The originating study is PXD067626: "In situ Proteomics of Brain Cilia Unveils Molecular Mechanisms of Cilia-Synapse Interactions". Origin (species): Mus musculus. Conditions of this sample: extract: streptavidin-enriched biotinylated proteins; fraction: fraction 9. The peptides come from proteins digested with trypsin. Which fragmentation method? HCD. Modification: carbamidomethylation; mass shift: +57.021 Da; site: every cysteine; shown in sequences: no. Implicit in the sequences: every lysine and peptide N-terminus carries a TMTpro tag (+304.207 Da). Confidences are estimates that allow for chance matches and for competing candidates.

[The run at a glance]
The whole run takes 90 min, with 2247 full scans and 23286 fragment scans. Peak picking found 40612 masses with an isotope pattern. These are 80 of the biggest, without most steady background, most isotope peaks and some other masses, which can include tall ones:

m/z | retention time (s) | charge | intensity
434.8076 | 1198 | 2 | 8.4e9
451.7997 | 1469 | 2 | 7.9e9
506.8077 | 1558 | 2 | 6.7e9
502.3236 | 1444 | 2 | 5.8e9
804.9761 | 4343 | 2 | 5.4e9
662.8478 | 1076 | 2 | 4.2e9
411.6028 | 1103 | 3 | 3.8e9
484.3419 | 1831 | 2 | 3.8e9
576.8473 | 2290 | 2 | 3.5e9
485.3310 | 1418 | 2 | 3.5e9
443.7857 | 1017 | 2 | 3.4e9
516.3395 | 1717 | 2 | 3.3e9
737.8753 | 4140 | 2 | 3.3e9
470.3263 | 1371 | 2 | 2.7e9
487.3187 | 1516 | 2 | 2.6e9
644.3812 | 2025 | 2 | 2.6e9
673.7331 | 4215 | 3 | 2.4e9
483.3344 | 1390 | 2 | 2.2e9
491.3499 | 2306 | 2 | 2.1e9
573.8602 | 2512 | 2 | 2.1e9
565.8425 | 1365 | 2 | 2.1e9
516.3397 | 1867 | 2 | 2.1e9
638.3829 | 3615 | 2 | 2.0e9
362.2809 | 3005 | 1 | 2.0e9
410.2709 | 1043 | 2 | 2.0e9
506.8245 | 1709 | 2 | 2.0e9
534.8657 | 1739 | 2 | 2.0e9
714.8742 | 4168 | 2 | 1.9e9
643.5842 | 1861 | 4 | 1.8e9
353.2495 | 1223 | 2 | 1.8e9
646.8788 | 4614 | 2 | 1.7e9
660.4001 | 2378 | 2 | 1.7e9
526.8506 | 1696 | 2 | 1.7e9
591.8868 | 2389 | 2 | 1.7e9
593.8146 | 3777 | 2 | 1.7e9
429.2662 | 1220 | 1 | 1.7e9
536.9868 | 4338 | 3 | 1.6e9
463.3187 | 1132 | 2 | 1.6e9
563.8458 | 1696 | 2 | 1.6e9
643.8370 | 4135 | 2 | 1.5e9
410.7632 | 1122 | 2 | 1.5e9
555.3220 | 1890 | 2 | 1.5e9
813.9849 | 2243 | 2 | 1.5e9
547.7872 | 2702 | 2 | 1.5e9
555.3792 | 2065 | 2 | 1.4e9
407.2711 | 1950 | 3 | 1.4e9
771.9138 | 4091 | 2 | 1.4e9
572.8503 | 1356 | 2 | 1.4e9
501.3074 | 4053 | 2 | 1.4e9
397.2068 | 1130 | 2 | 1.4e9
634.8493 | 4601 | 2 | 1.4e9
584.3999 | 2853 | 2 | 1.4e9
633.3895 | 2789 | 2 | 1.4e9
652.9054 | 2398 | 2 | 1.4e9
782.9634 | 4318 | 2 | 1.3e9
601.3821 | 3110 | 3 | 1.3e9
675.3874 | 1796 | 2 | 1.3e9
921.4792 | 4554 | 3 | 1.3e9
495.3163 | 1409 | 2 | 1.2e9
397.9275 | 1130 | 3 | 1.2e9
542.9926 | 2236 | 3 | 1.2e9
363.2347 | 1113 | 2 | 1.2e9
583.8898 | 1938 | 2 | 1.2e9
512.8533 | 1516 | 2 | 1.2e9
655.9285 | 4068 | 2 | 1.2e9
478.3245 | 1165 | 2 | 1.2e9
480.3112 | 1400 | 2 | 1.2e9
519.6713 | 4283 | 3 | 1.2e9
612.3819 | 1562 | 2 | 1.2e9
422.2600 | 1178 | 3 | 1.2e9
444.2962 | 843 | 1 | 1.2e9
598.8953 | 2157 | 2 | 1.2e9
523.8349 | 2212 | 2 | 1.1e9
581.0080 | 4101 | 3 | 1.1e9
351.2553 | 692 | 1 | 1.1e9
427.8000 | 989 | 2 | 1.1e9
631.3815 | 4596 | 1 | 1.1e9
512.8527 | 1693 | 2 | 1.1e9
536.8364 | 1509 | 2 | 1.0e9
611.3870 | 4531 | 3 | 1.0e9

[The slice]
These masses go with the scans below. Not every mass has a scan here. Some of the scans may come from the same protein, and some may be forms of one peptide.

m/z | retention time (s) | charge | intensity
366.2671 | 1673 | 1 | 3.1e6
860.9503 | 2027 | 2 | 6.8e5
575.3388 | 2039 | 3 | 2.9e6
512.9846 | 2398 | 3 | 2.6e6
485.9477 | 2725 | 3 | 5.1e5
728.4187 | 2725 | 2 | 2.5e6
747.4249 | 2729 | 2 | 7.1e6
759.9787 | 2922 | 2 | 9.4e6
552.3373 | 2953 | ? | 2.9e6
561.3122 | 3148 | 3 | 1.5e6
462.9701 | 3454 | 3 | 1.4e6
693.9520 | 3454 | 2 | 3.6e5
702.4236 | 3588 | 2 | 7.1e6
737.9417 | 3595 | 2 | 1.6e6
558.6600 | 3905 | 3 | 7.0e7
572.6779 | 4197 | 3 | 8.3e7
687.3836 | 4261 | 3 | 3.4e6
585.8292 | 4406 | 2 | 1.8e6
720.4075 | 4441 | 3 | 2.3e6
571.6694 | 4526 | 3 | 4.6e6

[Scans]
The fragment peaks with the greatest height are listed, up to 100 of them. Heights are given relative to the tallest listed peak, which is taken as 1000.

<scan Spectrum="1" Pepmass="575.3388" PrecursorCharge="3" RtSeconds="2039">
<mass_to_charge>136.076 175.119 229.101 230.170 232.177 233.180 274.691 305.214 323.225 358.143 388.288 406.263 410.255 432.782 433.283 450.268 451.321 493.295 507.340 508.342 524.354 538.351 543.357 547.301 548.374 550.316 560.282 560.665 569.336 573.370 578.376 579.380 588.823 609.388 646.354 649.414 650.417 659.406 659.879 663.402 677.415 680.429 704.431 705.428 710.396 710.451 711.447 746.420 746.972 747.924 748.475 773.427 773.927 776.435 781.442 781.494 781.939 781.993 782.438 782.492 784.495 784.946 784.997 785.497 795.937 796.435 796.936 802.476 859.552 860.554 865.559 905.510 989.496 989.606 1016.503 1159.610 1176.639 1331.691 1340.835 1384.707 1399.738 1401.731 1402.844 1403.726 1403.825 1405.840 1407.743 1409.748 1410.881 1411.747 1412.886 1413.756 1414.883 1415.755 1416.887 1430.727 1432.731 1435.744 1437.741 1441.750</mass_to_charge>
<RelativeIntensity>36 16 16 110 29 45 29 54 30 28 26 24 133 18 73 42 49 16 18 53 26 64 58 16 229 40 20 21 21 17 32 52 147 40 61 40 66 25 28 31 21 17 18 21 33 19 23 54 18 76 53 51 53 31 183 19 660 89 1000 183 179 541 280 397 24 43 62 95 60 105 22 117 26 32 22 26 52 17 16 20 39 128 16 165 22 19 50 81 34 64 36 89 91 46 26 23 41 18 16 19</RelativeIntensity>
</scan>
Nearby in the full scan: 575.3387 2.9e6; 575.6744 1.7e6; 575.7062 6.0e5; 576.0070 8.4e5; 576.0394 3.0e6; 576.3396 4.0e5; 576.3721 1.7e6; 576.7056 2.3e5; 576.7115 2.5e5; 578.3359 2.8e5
Sequences that fit: {"TSGLRPMEPK": "highly likely, 90%"}
Protein: Glycylpeptide N-tetradecanoyltransferase 2 (Nmt2, O70311)
Assignments: 274.69 (y2 2+); 305.21 (intact tag); 406.26 (b1); 410.26 (b5 2+); 450.27 (b6-NH3 2+); 451.32 (y1); 493.30 (b2); 548.37 (y2); 550.32 (b3); 569.34 (prec-H2O 3+); 588.82 (b8 2+); 659.41 (y3-H2O); 659.88 (y9 2+); 663.40 (b4); 677.42 (y3); 802.48 (b5-NH3); 905.51 (y5); 1159.61 (b8-NH3); 1176.64 (b8)

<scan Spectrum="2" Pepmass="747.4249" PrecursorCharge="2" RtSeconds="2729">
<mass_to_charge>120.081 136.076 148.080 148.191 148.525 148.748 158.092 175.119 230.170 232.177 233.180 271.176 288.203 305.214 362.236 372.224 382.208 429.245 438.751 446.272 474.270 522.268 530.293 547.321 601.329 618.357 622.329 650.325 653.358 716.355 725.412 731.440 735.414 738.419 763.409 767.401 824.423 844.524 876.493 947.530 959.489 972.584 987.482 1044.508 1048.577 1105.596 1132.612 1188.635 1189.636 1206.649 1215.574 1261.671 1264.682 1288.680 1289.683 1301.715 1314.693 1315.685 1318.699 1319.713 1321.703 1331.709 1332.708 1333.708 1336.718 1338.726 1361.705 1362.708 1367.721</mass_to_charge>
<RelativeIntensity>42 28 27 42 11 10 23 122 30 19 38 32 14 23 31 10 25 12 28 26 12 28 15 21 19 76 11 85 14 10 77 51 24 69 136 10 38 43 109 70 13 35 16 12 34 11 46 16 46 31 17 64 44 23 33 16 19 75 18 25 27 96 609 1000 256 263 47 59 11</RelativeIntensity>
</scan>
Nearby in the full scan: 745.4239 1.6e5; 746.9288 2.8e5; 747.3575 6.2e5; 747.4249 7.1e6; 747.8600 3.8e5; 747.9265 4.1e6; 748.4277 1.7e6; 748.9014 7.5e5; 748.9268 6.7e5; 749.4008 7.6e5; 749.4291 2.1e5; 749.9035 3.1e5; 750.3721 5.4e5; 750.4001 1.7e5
Sequences that fit: {"GCQLIATGTLR": "almost certain, 99%"}
Protein: Serine/threonine-protein kinase MRCK beta (Cdc42bpb, Q7TT50)
Assignments: 158.09 (y1-NH3); 175.12 (y1); 271.18 (y2-NH3); 288.20 (y2); 305.21 (intact tag); 362.24 (b1); 372.22 (y3-NH3); 429.25 (y4-NH3); 446.27 (y4); 522.27 (b2); 530.29 (y5-NH3); 547.32 (y5); 601.33 (y6-NH3); 618.36 (y6); 622.33 (a3); 650.33 (b3); 731.44 (y7); 735.41 (a4); 738.42 (prec-H2O 2+); 763.41 (b4); 844.52 (y8); 876.49 (b5); 947.53 (b6); 972.58 (y9); 1048.58 (b7); 1105.60 (b8); 1132.61 (y10); 1188.64 (b9-H2O); 1206.65 (b9); 1301.72 (b10-H2O)

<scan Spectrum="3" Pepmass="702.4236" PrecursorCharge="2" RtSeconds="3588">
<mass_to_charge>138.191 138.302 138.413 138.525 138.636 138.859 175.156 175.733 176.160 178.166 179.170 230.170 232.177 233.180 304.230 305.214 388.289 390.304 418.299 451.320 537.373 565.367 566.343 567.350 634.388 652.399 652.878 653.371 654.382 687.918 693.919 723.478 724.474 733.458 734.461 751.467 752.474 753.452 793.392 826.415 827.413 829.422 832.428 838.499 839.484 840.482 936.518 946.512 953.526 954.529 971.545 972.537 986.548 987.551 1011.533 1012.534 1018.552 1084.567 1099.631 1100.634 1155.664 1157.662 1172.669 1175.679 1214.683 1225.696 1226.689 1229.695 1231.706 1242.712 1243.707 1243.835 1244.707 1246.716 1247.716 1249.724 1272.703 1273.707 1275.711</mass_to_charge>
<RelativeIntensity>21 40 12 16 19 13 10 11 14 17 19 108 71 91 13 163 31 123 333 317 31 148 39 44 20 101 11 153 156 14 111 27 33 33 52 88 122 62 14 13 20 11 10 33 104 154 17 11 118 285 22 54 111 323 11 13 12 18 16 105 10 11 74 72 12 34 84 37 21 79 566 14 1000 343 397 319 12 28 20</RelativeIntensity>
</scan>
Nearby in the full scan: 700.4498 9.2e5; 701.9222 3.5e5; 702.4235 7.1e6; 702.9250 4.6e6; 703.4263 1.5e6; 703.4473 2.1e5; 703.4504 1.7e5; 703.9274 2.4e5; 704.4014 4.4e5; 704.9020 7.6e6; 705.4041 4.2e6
Sequences that fit: {"LFSVSDK": "almost certain, 98%"}
Protein: Bifunctional purine biosynthesis protein ATIC (Atic, Q9CWJ9)
Assignments: 305.21 (intact tag); 390.30 (a1); 418.30 (b1); 451.32 (y1); 537.37 (a2); 565.37 (b2); 566.34 (y2); 634.39 (b3-H2O); 652.40 (b3); 723.48 (a4); 733.46 (b4-H2O); 751.47 (b4); 838.50 (b5); 839.48 (y5); 953.53 (b6); 986.55 (y6)

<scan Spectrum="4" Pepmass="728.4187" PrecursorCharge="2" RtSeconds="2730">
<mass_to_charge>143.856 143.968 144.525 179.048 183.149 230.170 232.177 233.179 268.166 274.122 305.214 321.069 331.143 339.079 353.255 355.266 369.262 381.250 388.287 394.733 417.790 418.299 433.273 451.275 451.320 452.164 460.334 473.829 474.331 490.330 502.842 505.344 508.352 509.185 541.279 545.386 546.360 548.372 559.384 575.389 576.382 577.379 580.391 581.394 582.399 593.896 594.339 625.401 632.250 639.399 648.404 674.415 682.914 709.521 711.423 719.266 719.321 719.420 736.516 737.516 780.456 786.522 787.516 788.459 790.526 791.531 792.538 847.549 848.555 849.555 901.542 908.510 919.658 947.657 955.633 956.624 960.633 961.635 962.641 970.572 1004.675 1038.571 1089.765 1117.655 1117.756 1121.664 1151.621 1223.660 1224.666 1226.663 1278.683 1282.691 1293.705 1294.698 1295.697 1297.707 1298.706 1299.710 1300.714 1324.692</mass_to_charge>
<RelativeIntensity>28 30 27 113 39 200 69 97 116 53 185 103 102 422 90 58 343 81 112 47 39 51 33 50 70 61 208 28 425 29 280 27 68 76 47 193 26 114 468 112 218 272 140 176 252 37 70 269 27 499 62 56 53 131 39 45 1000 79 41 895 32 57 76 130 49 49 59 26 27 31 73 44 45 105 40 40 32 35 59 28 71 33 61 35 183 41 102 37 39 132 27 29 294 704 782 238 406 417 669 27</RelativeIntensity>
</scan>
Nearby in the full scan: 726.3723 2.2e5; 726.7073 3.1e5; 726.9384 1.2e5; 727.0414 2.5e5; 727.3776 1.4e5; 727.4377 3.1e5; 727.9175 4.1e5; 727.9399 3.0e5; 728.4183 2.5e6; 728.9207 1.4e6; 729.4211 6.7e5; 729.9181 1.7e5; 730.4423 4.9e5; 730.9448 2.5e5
Sequences that fit: {"KPIGLCC": "highly likely, 90%"}
Protein: Glutamine amidotransferase-like class 1 domain-containing protein 3, mitochondrial (Gatd3, Q9D172)
Assignments: 179.05 (y1); 268.17 (int. PIG); 305.21 (intact tag); 321.07 (y2-H2O); 331.14 (int. GLC); 339.08 (y2); 381.25 (int. PIGL); 452.16 (y3); 502.84 (b4 2+); 509.19 (y4); 541.28 (int. PIGLC); 559.38 (b5 2+); 639.40 (b6 2+); 709.52 (a1); 719.32 (y6); 719.42 (prec-H2O 2+); 737.52 (b1); 919.66 (a3); 947.66 (b3); 1004.68 (b4); 1089.77 (a5); 1117.76 (b5)

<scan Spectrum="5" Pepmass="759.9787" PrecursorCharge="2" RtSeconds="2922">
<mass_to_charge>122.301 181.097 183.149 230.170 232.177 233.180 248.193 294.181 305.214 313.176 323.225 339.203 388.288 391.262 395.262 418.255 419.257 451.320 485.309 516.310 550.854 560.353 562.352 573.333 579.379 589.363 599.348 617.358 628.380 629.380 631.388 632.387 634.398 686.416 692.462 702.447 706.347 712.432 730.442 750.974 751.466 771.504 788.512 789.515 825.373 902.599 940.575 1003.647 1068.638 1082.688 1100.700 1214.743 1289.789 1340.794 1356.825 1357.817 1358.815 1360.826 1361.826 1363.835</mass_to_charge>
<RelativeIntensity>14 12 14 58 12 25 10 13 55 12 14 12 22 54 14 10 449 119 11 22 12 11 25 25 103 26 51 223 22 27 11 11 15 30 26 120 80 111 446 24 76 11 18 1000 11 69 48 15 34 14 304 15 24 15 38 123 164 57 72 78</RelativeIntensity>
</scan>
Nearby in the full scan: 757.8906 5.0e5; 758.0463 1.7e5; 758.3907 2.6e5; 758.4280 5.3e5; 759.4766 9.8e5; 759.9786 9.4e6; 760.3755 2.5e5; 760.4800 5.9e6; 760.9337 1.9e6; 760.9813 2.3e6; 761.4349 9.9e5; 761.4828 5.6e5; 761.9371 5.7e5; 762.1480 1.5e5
Sequences that fit: {"NPTIPIQK": "almost certain, 99%"}
Protein: Glycylpeptide N-tetradecanoyltransferase 2 (Nmt2, O70311)
Assignments: 305.21 (intact tag); 339.20 (int. PIQ); 391.26 (a1); 395.26 (y4 2+); 419.26 (b1); 451.32 (y1); 516.31 (b2); 550.85 (y7 2+); 562.35 (y2-NH3); 579.38 (y2); 589.36 (a3); 599.35 (b3-H2O); 617.36 (b3); 692.46 (y3); 702.45 (a4); 712.43 (b4-H2O); 730.44 (b4); 750.97 (prec-H2O 2+); 751.47 (prec-NH3 2+); 771.50 (y4-H2O); 789.52 (y4); 902.60 (y5); 940.58 (b6); 1003.65 (y6); 1068.64 (b7); 1082.69 (y7-H2O); 1100.70 (y7)

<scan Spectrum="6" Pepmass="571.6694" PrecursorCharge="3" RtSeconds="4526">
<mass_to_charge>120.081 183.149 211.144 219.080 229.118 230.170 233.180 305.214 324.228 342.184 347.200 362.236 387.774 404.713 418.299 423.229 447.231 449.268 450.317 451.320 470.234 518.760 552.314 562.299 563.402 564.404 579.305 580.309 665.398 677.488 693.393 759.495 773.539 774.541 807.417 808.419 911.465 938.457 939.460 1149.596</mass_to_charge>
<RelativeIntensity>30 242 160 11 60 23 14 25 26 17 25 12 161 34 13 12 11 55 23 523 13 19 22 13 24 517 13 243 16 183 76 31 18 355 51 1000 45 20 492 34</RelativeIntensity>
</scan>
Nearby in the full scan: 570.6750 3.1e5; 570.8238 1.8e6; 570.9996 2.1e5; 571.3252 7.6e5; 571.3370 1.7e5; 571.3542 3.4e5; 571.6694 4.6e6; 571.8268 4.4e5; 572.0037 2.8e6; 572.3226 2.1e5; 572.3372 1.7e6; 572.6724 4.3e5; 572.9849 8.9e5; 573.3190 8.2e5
Sequences that fit: {"GSMIDMPLLK": "almost certain, 99%"}
Protein: Citramalyl-CoA lyase, mitochondrial (Clybl, Q8R4N0)
Assignments: 183.15 (int. PL-CO); 211.14 (int. PL); 219.08 (int. SM); 229.12 (int. ID); 305.21 (intact tag); 324.23 (int. PLL); 342.18 (int. MPL); 362.24 (b1); 387.77 (y4 2+); 449.27 (b2); 451.32 (y1); 552.31 (a3); 562.30 (b3-H2O); 564.40 (y2); 580.31 (b3); 665.40 (a4); 677.49 (y3); 693.39 (b4); 774.54 (y4); 808.42 (b5); 911.47 (a6); 939.46 (b6); 1149.60 (b8)

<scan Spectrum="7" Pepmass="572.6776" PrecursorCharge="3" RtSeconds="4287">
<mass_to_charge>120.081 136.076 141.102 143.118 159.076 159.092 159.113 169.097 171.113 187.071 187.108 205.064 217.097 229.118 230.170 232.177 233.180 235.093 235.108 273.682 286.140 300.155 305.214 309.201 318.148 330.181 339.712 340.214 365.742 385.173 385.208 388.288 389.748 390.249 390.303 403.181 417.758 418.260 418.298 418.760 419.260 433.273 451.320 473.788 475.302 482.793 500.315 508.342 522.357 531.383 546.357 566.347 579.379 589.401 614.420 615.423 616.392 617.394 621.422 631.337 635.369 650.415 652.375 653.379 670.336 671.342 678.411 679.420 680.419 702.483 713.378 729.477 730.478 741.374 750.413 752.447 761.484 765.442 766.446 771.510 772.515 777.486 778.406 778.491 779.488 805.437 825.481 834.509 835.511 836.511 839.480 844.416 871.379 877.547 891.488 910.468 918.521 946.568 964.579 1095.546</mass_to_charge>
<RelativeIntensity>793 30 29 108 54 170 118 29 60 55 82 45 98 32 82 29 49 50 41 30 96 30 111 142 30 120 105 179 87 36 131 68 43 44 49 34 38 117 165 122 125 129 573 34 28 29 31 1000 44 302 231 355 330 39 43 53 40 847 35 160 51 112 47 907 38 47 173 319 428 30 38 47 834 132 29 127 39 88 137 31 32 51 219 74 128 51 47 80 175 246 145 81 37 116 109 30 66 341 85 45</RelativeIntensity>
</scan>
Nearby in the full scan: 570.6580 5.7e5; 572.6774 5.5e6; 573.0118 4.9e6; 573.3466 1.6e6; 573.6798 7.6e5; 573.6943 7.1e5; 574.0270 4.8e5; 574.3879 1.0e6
Against scan 3, the neutral mass is about 312.18 Da heavier. Recurring here: that scan's y1, y2 and y5. Shifted by that mass: that scan's b1 to 730.48 (b4 here), b2 to 877.55 (b5 here), b3 to 964.58 (b6 here).
Sequences that fit: {"QLALFSVSDK": "almost certain, 99%"}
Protein: Bifunctional purine biosynthesis protein ATIC (Atic, Q9CWJ9)
Assignments: 120.08 (immonium F); 305.21 (intact tag); 433.27 (b1); 451.32 (y1); 546.36 (b2); 566.35 (y2); 589.40 (a3); 617.39 (b3); 635.37 (y3-H2O); 653.38 (y3); 702.48 (a4); 730.48 (b4); 752.45 (y4); 839.48 (y5); 877.55 (b5); 946.57 (b6-H2O); 964.58 (b6)

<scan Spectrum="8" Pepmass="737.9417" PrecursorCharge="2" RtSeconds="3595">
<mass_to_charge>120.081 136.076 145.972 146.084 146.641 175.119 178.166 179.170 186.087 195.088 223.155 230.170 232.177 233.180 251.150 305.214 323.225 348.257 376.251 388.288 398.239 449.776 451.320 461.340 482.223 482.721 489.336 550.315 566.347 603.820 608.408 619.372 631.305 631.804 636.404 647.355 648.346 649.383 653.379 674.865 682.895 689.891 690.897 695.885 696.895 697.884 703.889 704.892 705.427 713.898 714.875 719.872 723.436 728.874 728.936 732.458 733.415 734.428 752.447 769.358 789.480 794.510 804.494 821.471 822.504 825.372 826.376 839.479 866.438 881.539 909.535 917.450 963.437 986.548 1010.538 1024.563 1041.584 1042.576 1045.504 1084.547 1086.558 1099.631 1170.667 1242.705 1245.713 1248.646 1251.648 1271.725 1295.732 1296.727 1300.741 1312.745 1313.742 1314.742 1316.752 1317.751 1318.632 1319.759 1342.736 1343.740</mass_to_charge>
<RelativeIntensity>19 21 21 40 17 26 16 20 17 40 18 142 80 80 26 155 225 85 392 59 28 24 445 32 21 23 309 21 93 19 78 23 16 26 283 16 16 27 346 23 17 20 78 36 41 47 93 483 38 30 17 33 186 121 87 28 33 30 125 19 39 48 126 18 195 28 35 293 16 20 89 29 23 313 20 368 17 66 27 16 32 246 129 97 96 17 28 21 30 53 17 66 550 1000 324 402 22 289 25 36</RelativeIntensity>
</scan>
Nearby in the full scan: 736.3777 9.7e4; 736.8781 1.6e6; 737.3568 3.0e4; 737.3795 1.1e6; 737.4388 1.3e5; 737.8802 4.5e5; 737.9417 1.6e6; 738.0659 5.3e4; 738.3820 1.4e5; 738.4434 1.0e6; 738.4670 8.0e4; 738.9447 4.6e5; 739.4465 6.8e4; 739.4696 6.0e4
Compared with scan 3, this peptide measures about 71.04 Da heavier. Shared peaks include scan 3's y1, y2, y5 and y6. Shifted by that mass: scan 3's b1 to 489.34 (b2 here), b2 to 636.40 (b3 here), b3 to 723.44 (b4 here), b4 to 822.50 (b5 here), b5 to 909.54 (b6 here).
Sequences that fit: {"ALFSVSDK": "almost certain, 99%"}
Protein: Bifunctional purine biosynthesis protein ATIC (Atic, Q9CWJ9)
Assignments: 120.08 (immonium F); 305.21 (intact tag); 348.26 (a1); 376.25 (b1); 451.32 (y1); 461.34 (a2); 489.34 (b2); 550.32 (y7 2+); 566.35 (y2); 608.41 (a3); 636.40 (b3); 653.38 (y3); 705.43 (b4-H2O); 723.44 (b4); 728.94 (prec-H2O 2+); 752.45 (y4); 794.51 (a5); 804.49 (b5-H2O); 821.47 (y5-H2O); 822.50 (b5); 839.48 (y5); 881.54 (a6); 909.54 (b6); 986.55 (y6); 1024.56 (b7); 1099.63 (y7)

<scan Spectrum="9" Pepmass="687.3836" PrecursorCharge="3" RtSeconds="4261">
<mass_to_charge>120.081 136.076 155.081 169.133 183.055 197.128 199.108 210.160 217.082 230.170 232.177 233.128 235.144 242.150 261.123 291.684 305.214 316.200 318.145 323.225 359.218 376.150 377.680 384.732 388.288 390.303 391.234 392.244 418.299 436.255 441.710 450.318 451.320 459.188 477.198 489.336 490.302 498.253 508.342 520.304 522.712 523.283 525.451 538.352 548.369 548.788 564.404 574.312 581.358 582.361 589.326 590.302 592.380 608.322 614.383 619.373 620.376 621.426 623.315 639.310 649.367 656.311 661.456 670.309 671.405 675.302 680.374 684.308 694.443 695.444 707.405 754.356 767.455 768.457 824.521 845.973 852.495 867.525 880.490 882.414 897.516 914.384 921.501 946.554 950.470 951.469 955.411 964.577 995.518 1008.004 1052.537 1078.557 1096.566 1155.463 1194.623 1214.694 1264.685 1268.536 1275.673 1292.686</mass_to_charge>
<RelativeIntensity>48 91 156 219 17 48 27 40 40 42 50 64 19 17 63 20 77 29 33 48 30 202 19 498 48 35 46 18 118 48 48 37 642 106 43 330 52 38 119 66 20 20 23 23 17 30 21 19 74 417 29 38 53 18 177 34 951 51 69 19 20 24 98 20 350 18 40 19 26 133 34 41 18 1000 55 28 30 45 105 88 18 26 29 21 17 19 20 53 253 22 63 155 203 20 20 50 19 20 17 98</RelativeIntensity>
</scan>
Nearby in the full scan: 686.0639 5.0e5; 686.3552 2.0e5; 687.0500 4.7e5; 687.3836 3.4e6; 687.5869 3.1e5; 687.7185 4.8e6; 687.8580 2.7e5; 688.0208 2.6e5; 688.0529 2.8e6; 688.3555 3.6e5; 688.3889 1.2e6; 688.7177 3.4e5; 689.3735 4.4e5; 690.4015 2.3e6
Sequences that fit: {"LAMPYDTPVPGYK": "almost certain, 99%"}
Protein: Glycogen phosphorylase, brain form (Pygb, Q8CI94)
Assignments: 136.08 (immonium Y); 155.08 (int. PG); 169.13 (int. PV-CO); 197.13 (int. PV); 199.11 (int. TP); 217.08 (int. DT); 233.13 (int. PY-CO); 261.12 (int. PY); 305.21 (intact tag); 318.15 (int. PGY); 376.15 (int. PYD); 384.73 (y4 2+); 390.30 (a1); 418.30 (b1); 451.32 (y1); 477.20 (int. PYDT); 489.34 (b2); 592.38 (a3); 614.38 (y2); 620.38 (b3); 671.41 (y3); 768.46 (y4); 852.50 (a5); 867.53 (y5); 880.49 (b5); 964.58 (y6); 995.52 (b6); 1078.56 (b7-H2O); 1096.57 (b7); 1264.69 (a9); 1292.69 (b9)

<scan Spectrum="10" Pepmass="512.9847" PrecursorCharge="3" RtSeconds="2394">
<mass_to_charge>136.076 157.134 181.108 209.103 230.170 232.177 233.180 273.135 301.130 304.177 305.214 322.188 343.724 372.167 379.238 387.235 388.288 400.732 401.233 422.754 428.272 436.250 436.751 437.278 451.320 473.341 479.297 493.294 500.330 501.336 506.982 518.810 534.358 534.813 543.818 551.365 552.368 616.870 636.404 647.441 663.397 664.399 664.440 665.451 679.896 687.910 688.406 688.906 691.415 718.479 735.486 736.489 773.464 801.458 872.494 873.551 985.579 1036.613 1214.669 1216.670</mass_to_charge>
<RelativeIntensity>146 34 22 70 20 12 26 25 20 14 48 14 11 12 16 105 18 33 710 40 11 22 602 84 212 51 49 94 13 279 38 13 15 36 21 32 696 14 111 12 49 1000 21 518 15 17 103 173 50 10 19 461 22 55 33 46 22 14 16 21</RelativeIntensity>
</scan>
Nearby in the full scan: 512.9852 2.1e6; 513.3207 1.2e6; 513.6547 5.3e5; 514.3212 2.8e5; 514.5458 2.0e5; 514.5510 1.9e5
Sequences that fit: {"PVYHAITK": "almost certain, 99%"}
Protein: U5 small nuclear ribonucleoprotein 200 kDa helicase (Snrnp200, Q6P4T2)
Assignments: 136.08 (immonium Y); 181.11 (int. HA-CO); 209.10 (int. HA); 273.14 (int. YH-CO); 301.13 (int. YH); 305.21 (intact tag); 322.19 (int. HAI); 372.17 (int. YHA); 401.23 (b4 2+); 428.27 (y5-H2O 2+); 436.75 (b5 2+); 437.28 (y5 2+); 451.32 (y1); 473.34 (a2); 493.29 (b6 2+); 501.34 (b2); 506.98 (prec-H2O 3+); 518.81 (y6 2+); 534.36 (y2-H2O); 534.81 (b7-H2O 2+); 543.82 (b7 2+); 552.37 (y2); 636.40 (a3); 647.44 (y3-H2O); 664.40 (b3); 665.45 (y3); 718.48 (y4-H2O); 736.49 (y4); 773.46 (a4); 801.46 (b4); 872.49 (b5); 873.55 (y5); 985.58 (b6); 1036.61 (y6)

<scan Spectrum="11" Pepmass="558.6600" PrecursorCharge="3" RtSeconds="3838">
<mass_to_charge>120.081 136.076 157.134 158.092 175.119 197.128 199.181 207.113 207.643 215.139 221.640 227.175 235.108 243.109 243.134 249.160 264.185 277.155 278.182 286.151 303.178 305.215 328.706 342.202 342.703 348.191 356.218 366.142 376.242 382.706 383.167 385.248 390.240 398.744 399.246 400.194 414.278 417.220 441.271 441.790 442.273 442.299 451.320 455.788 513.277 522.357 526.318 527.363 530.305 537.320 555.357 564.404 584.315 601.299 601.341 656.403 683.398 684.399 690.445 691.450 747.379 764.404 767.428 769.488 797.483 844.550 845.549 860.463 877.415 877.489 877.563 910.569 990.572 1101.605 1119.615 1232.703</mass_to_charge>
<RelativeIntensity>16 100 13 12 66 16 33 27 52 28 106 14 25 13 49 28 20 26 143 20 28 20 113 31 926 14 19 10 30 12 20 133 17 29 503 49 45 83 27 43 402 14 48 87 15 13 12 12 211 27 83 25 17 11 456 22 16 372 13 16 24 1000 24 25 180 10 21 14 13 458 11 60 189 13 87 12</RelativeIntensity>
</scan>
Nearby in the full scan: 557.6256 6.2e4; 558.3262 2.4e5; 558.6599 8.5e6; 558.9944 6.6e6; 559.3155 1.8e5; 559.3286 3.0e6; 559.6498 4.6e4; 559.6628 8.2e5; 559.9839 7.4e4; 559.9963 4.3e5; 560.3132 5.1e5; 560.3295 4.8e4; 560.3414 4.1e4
Sequences that fit: {"HLEIIYAINQR": "almost certain, 99%"}
Protein: Glycogen phosphorylase, brain form (Pygb, Q8CI94)
Assignments: 136.08 (immonium Y); 158.09 (y1-NH3); 175.12 (y1); 199.18 (int. II-CO); 207.11 (int. YA-CO); 215.14 (int. LE-CO); 221.64 (b1 2+); 227.18 (int. II); 235.11 (int. YA); 243.11 (int. NQ); 243.13 (int. LE); 249.16 (int. IY-CO); 277.16 (int. IY); 278.18 (b2 2+); 286.15 (y2-NH3); 303.18 (y2); 305.22 (intact tag); 342.70 (b3 2+); 348.19 (int. IYA); 356.22 (int. LEI); 382.71 (y6 2+); 390.24 (b4-H2O 2+); 399.25 (b4 2+); 400.19 (y3-NH3); 414.28 (a1); 417.22 (y3); 442.27 (b1); 455.79 (b5 2+); 513.28 (y4-NH3); 527.36 (a2); 530.31 (y4); 537.32 (b6 2+); 555.36 (b2); 584.32 (y5-NH3); 601.34 (y5); 656.40 (a3); 684.40 (b3); 747.38 (y6-NH3); 764.40 (y6); 769.49 (a4); 797.48 (b4); 860.46 (y7-NH3); 877.49 (y7); 910.57 (b5); 990.57 (y8); 1101.61 (y9-H2O); 1119.62 (y9); 1232.70 (y10)

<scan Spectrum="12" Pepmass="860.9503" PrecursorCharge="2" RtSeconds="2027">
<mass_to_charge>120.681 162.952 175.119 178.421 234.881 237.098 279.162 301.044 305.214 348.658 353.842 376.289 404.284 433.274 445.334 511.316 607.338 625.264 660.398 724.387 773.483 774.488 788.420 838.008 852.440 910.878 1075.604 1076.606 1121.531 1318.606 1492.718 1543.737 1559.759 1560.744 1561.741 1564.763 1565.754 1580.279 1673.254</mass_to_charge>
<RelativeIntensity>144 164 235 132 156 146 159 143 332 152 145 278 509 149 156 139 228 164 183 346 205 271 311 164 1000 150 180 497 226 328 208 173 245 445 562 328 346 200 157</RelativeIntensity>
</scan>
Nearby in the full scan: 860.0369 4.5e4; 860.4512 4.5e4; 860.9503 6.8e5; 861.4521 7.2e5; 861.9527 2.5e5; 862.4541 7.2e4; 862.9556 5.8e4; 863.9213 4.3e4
Sequences that fit: unidentified

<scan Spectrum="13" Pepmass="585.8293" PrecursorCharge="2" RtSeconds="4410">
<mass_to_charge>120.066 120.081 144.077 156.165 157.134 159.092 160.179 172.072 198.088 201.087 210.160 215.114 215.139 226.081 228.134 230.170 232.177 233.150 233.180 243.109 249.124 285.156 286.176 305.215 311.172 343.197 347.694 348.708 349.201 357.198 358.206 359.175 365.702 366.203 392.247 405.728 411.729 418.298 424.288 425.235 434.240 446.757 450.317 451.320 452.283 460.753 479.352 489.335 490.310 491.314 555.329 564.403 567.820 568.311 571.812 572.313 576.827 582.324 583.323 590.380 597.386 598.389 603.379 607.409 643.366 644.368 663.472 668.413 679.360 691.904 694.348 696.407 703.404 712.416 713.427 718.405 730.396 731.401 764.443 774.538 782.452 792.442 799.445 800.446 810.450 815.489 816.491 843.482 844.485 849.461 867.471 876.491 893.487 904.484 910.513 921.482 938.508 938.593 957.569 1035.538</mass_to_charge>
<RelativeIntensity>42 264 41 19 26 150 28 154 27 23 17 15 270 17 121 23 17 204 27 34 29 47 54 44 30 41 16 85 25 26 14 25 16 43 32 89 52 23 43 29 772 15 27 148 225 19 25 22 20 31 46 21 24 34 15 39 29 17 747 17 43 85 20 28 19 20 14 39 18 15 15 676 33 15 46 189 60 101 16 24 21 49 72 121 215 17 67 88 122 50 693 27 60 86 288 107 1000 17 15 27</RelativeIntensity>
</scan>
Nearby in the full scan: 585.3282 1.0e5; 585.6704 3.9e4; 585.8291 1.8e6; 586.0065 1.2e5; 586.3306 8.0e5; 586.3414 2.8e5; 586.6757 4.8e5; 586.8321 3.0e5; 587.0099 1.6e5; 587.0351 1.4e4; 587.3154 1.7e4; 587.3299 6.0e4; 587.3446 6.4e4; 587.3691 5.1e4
Sequences that fit: {"FMLNGALT": "almost certain, 99%"}
Protein: Glycogen phosphorylase, brain form (Pygb, Q8CI94) (or a close relative)
Assignments: 120.07 (y1); 120.08 (immonium F); 144.08 (int. NG-CO); 172.07 (int. NG); 215.14 (y2-H2O); 228.13 (int. LN); 233.15 (y2); 243.11 (int. NGA); 285.16 (int. LNG); 286.18 (y3-H2O); 305.22 (intact tag); 343.20 (y4-H2O); 359.18 (int. MLN); 424.29 (a1); 452.28 (b1); 555.33 (a2); 576.83 (prec-H2O 2+); 583.32 (b2); 668.41 (a3); 696.41 (b3); 782.45 (a4); 792.44 (b4-H2O); 810.45 (b4); 849.46 (b5-H2O); 867.47 (b5); 910.51 (a6); 921.48 (b6-NH3); 938.51 (b6)

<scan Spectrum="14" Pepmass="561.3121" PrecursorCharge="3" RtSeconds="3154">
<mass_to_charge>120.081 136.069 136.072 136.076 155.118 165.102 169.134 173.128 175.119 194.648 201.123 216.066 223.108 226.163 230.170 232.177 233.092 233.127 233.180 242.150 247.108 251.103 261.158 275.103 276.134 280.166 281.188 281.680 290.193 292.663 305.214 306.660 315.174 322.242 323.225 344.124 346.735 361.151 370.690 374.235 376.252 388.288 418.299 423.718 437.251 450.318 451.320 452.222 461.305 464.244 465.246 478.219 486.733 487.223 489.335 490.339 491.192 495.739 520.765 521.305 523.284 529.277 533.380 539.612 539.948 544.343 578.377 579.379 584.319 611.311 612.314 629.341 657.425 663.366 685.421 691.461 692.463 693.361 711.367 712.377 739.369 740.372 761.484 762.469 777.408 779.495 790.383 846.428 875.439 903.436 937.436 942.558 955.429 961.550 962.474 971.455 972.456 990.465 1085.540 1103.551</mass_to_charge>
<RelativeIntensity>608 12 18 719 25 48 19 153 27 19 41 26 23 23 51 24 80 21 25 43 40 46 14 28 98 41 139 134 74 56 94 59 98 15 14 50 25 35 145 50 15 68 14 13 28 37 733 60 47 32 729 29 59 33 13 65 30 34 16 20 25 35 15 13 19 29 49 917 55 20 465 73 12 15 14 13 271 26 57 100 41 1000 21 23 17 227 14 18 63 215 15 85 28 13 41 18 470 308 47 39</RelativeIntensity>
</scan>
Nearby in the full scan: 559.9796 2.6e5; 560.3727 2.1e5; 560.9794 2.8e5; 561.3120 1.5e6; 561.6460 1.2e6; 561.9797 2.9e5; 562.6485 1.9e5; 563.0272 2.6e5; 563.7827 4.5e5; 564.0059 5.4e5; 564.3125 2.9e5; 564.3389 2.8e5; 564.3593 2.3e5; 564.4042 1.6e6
Sequences that fit: {"CFQYSIQK": "almost certain, 99%"}
Protein: Isocitrate dehydrogenase [NADP], mitochondrial (Idh2, P54071)
Assignments: 120.08 (immonium F); 136.08 (immonium Y); 173.13 (int. SI-CO); 201.12 (int. SI); 223.11 (int. YS-CO); 226.16 (y1 2+); 233.09 (int. YS-H2O); 242.15 (int. IQ); 251.10 (int. YS); 276.13 (int. FQ); 281.68 (y2-NH3 2+); 290.19 (y2 2+); 305.21 (intact tag); 346.74 (y3 2+); 437.25 (a1); 451.32 (y1); 465.25 (b1); 579.38 (y2); 584.32 (a2); 612.31 (b2); 692.46 (y3); 712.38 (a3); 740.37 (b3); 761.48 (y4-H2O); 762.47 (y4-NH3); 779.50 (y4); 875.44 (a4); 903.44 (b4); 942.56 (y5); 962.47 (a5); 972.46 (b5-H2O); 990.47 (b5); 1085.54 (b6-H2O); 1103.55 (b6)

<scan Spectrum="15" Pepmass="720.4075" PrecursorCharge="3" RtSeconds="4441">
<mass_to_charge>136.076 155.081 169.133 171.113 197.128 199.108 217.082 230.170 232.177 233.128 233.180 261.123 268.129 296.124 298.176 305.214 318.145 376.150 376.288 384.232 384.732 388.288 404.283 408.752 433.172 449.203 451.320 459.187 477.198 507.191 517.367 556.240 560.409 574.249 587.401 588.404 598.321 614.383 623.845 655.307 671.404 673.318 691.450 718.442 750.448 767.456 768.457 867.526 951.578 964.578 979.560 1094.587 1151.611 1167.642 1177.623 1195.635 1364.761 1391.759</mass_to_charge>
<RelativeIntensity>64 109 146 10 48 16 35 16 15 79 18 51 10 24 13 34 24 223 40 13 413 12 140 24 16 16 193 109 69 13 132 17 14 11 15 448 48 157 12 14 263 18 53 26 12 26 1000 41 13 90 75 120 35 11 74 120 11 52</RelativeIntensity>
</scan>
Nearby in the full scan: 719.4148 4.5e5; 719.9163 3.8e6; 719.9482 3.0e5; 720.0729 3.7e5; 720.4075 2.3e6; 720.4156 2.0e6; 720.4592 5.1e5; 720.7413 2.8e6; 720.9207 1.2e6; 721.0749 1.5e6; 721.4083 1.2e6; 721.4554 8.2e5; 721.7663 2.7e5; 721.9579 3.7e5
Compared with scan 9, this peptide measures about 99.07 Da heavier. Recurring here: scan 9's y1, y2, y3, y4, y4 2+, y5 and y6. Shifted by that mass: scan 9's b1 to 517.37 (b2 here), b2 to 588.40 (b3 here), b5 to 979.56 (b6 here), b6 to 1094.59 (b7 here), b7 to 1195.64 (b8 here).
Sequences that fit: {"VLAMPYDTPVPGYK": "almost certain, 99%"}
Protein: Glycogen phosphorylase, brain form (Pygb, Q8CI94)
Assignments: 136.08 (immonium Y); 155.08 (int. PG); 169.13 (int. PV-CO); 171.11 (int. TP-CO); 197.13 (int. PV); 199.11 (int. TP); 217.08 (int. DT); 233.13 (int. PY-CO); 261.12 (int. PY); 298.18 (int. TPV); 305.21 (intact tag); 318.15 (int. PGY); 376.15 (int. PYD); 376.29 (a1); 384.73 (y4 2+); 404.28 (b1); 451.32 (y1); 477.20 (int. PYDT); 507.19 (int. MPYD); 517.37 (b2); 560.41 (a3); 574.25 (int. PYDTP); 588.40 (b3); 614.38 (y2); 671.40 (y3); 673.32 (int. PYDTPV); 750.45 (y4-H2O); 768.46 (y4); 867.53 (y5); 964.58 (y6); 979.56 (b6); 1094.59 (b7); 1167.64 (a8); 1177.62 (b8-H2O); 1195.64 (b8); 1391.76 (b10)

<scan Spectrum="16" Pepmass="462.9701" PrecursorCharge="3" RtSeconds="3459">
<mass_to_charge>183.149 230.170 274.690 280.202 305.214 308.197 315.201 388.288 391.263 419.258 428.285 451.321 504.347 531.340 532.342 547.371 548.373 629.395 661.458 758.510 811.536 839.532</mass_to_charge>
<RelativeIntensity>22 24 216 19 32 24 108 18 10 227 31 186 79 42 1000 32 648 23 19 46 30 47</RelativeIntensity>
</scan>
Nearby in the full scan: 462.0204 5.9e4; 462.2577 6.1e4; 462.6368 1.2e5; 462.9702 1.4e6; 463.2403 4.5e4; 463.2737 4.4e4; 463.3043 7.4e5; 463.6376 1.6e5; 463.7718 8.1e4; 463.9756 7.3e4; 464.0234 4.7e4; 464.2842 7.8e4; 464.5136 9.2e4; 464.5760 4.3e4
Sequences that fit: {"NLPPLPK": "almost certain, 99%"}
Protein: Inter-alpha-trypsin inhibitor heavy chain H5 (Itih5, Q8BJD1)
Assignments: 274.69 (y2 2+); 305.21 (intact tag); 308.20 (int. LPP); 391.26 (a1); 419.26 (b1); 428.29 (y5 2+); 451.32 (y1); 504.35 (a2); 532.34 (b2); 548.37 (y2); 629.40 (b3); 661.46 (y3); 758.51 (y4); 811.54 (a5); 839.53 (b5)

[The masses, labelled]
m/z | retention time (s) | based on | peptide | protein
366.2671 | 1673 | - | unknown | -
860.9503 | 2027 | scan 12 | unknown | -
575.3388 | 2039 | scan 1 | TSGLRPMEPK | Nmt2
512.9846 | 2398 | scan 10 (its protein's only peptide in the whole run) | PVYHAITK | Snrnp200 (rests on one peptide)
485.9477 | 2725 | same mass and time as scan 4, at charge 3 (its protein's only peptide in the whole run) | KPIGLCC | Gatd3 (rests on one peptide)
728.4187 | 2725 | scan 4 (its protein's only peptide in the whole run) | KPIGLCC | Gatd3 (rests on one peptide)
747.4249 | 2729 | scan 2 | GCQLIATGTLR | Cdc42bpb
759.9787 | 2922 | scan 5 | NPTIPIQK | Nmt2
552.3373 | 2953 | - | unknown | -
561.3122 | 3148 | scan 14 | CFQYSIQK | Idh2
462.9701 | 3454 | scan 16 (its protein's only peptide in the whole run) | NLPPLPK | Itih5 (rests on one peptide)
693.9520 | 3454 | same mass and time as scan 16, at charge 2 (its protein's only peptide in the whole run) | NLPPLPK | Itih5 (rests on one peptide)
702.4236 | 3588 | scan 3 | LFSVSDK | Atic
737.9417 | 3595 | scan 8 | ALFSVSDK | Atic
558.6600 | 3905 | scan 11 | HLEIIYAINQR | Pygb
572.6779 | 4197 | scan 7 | QLALFSVSDK | Atic
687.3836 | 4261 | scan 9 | LAMPYDTPVPGYK | Pygb
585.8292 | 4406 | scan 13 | FMLNGALT | Pygb (or a close relative)
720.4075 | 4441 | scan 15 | VLAMPYDTPVPGYK | Pygb
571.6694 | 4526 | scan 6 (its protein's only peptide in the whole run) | GSMIDMPLLK | Clybl (rests on one peptide)

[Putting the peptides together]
- Scans 1 and 5: 2 peptides of Glycylpeptide N-tetradecanoyltransferase 2 (Nmt2, O70311). These scans cover residues 114-121 and 368-377 of its 529 residues.
- Scans 3, 7 and 8: 3 peptides of Bifunctional purine biosynthesis protein ATIC (Atic, Q9CWJ9). These scans cover residues 5-14 of its 592 residues.
- Scans 9, 11, 13 and 15: 4 peptides of Glycogen phosphorylase, brain form (Pygb, Q8CI94). These scans cover residues 222-235, 400-410 and 682-689 of its 843 residues. 1 of the peptides could also come from a close relative.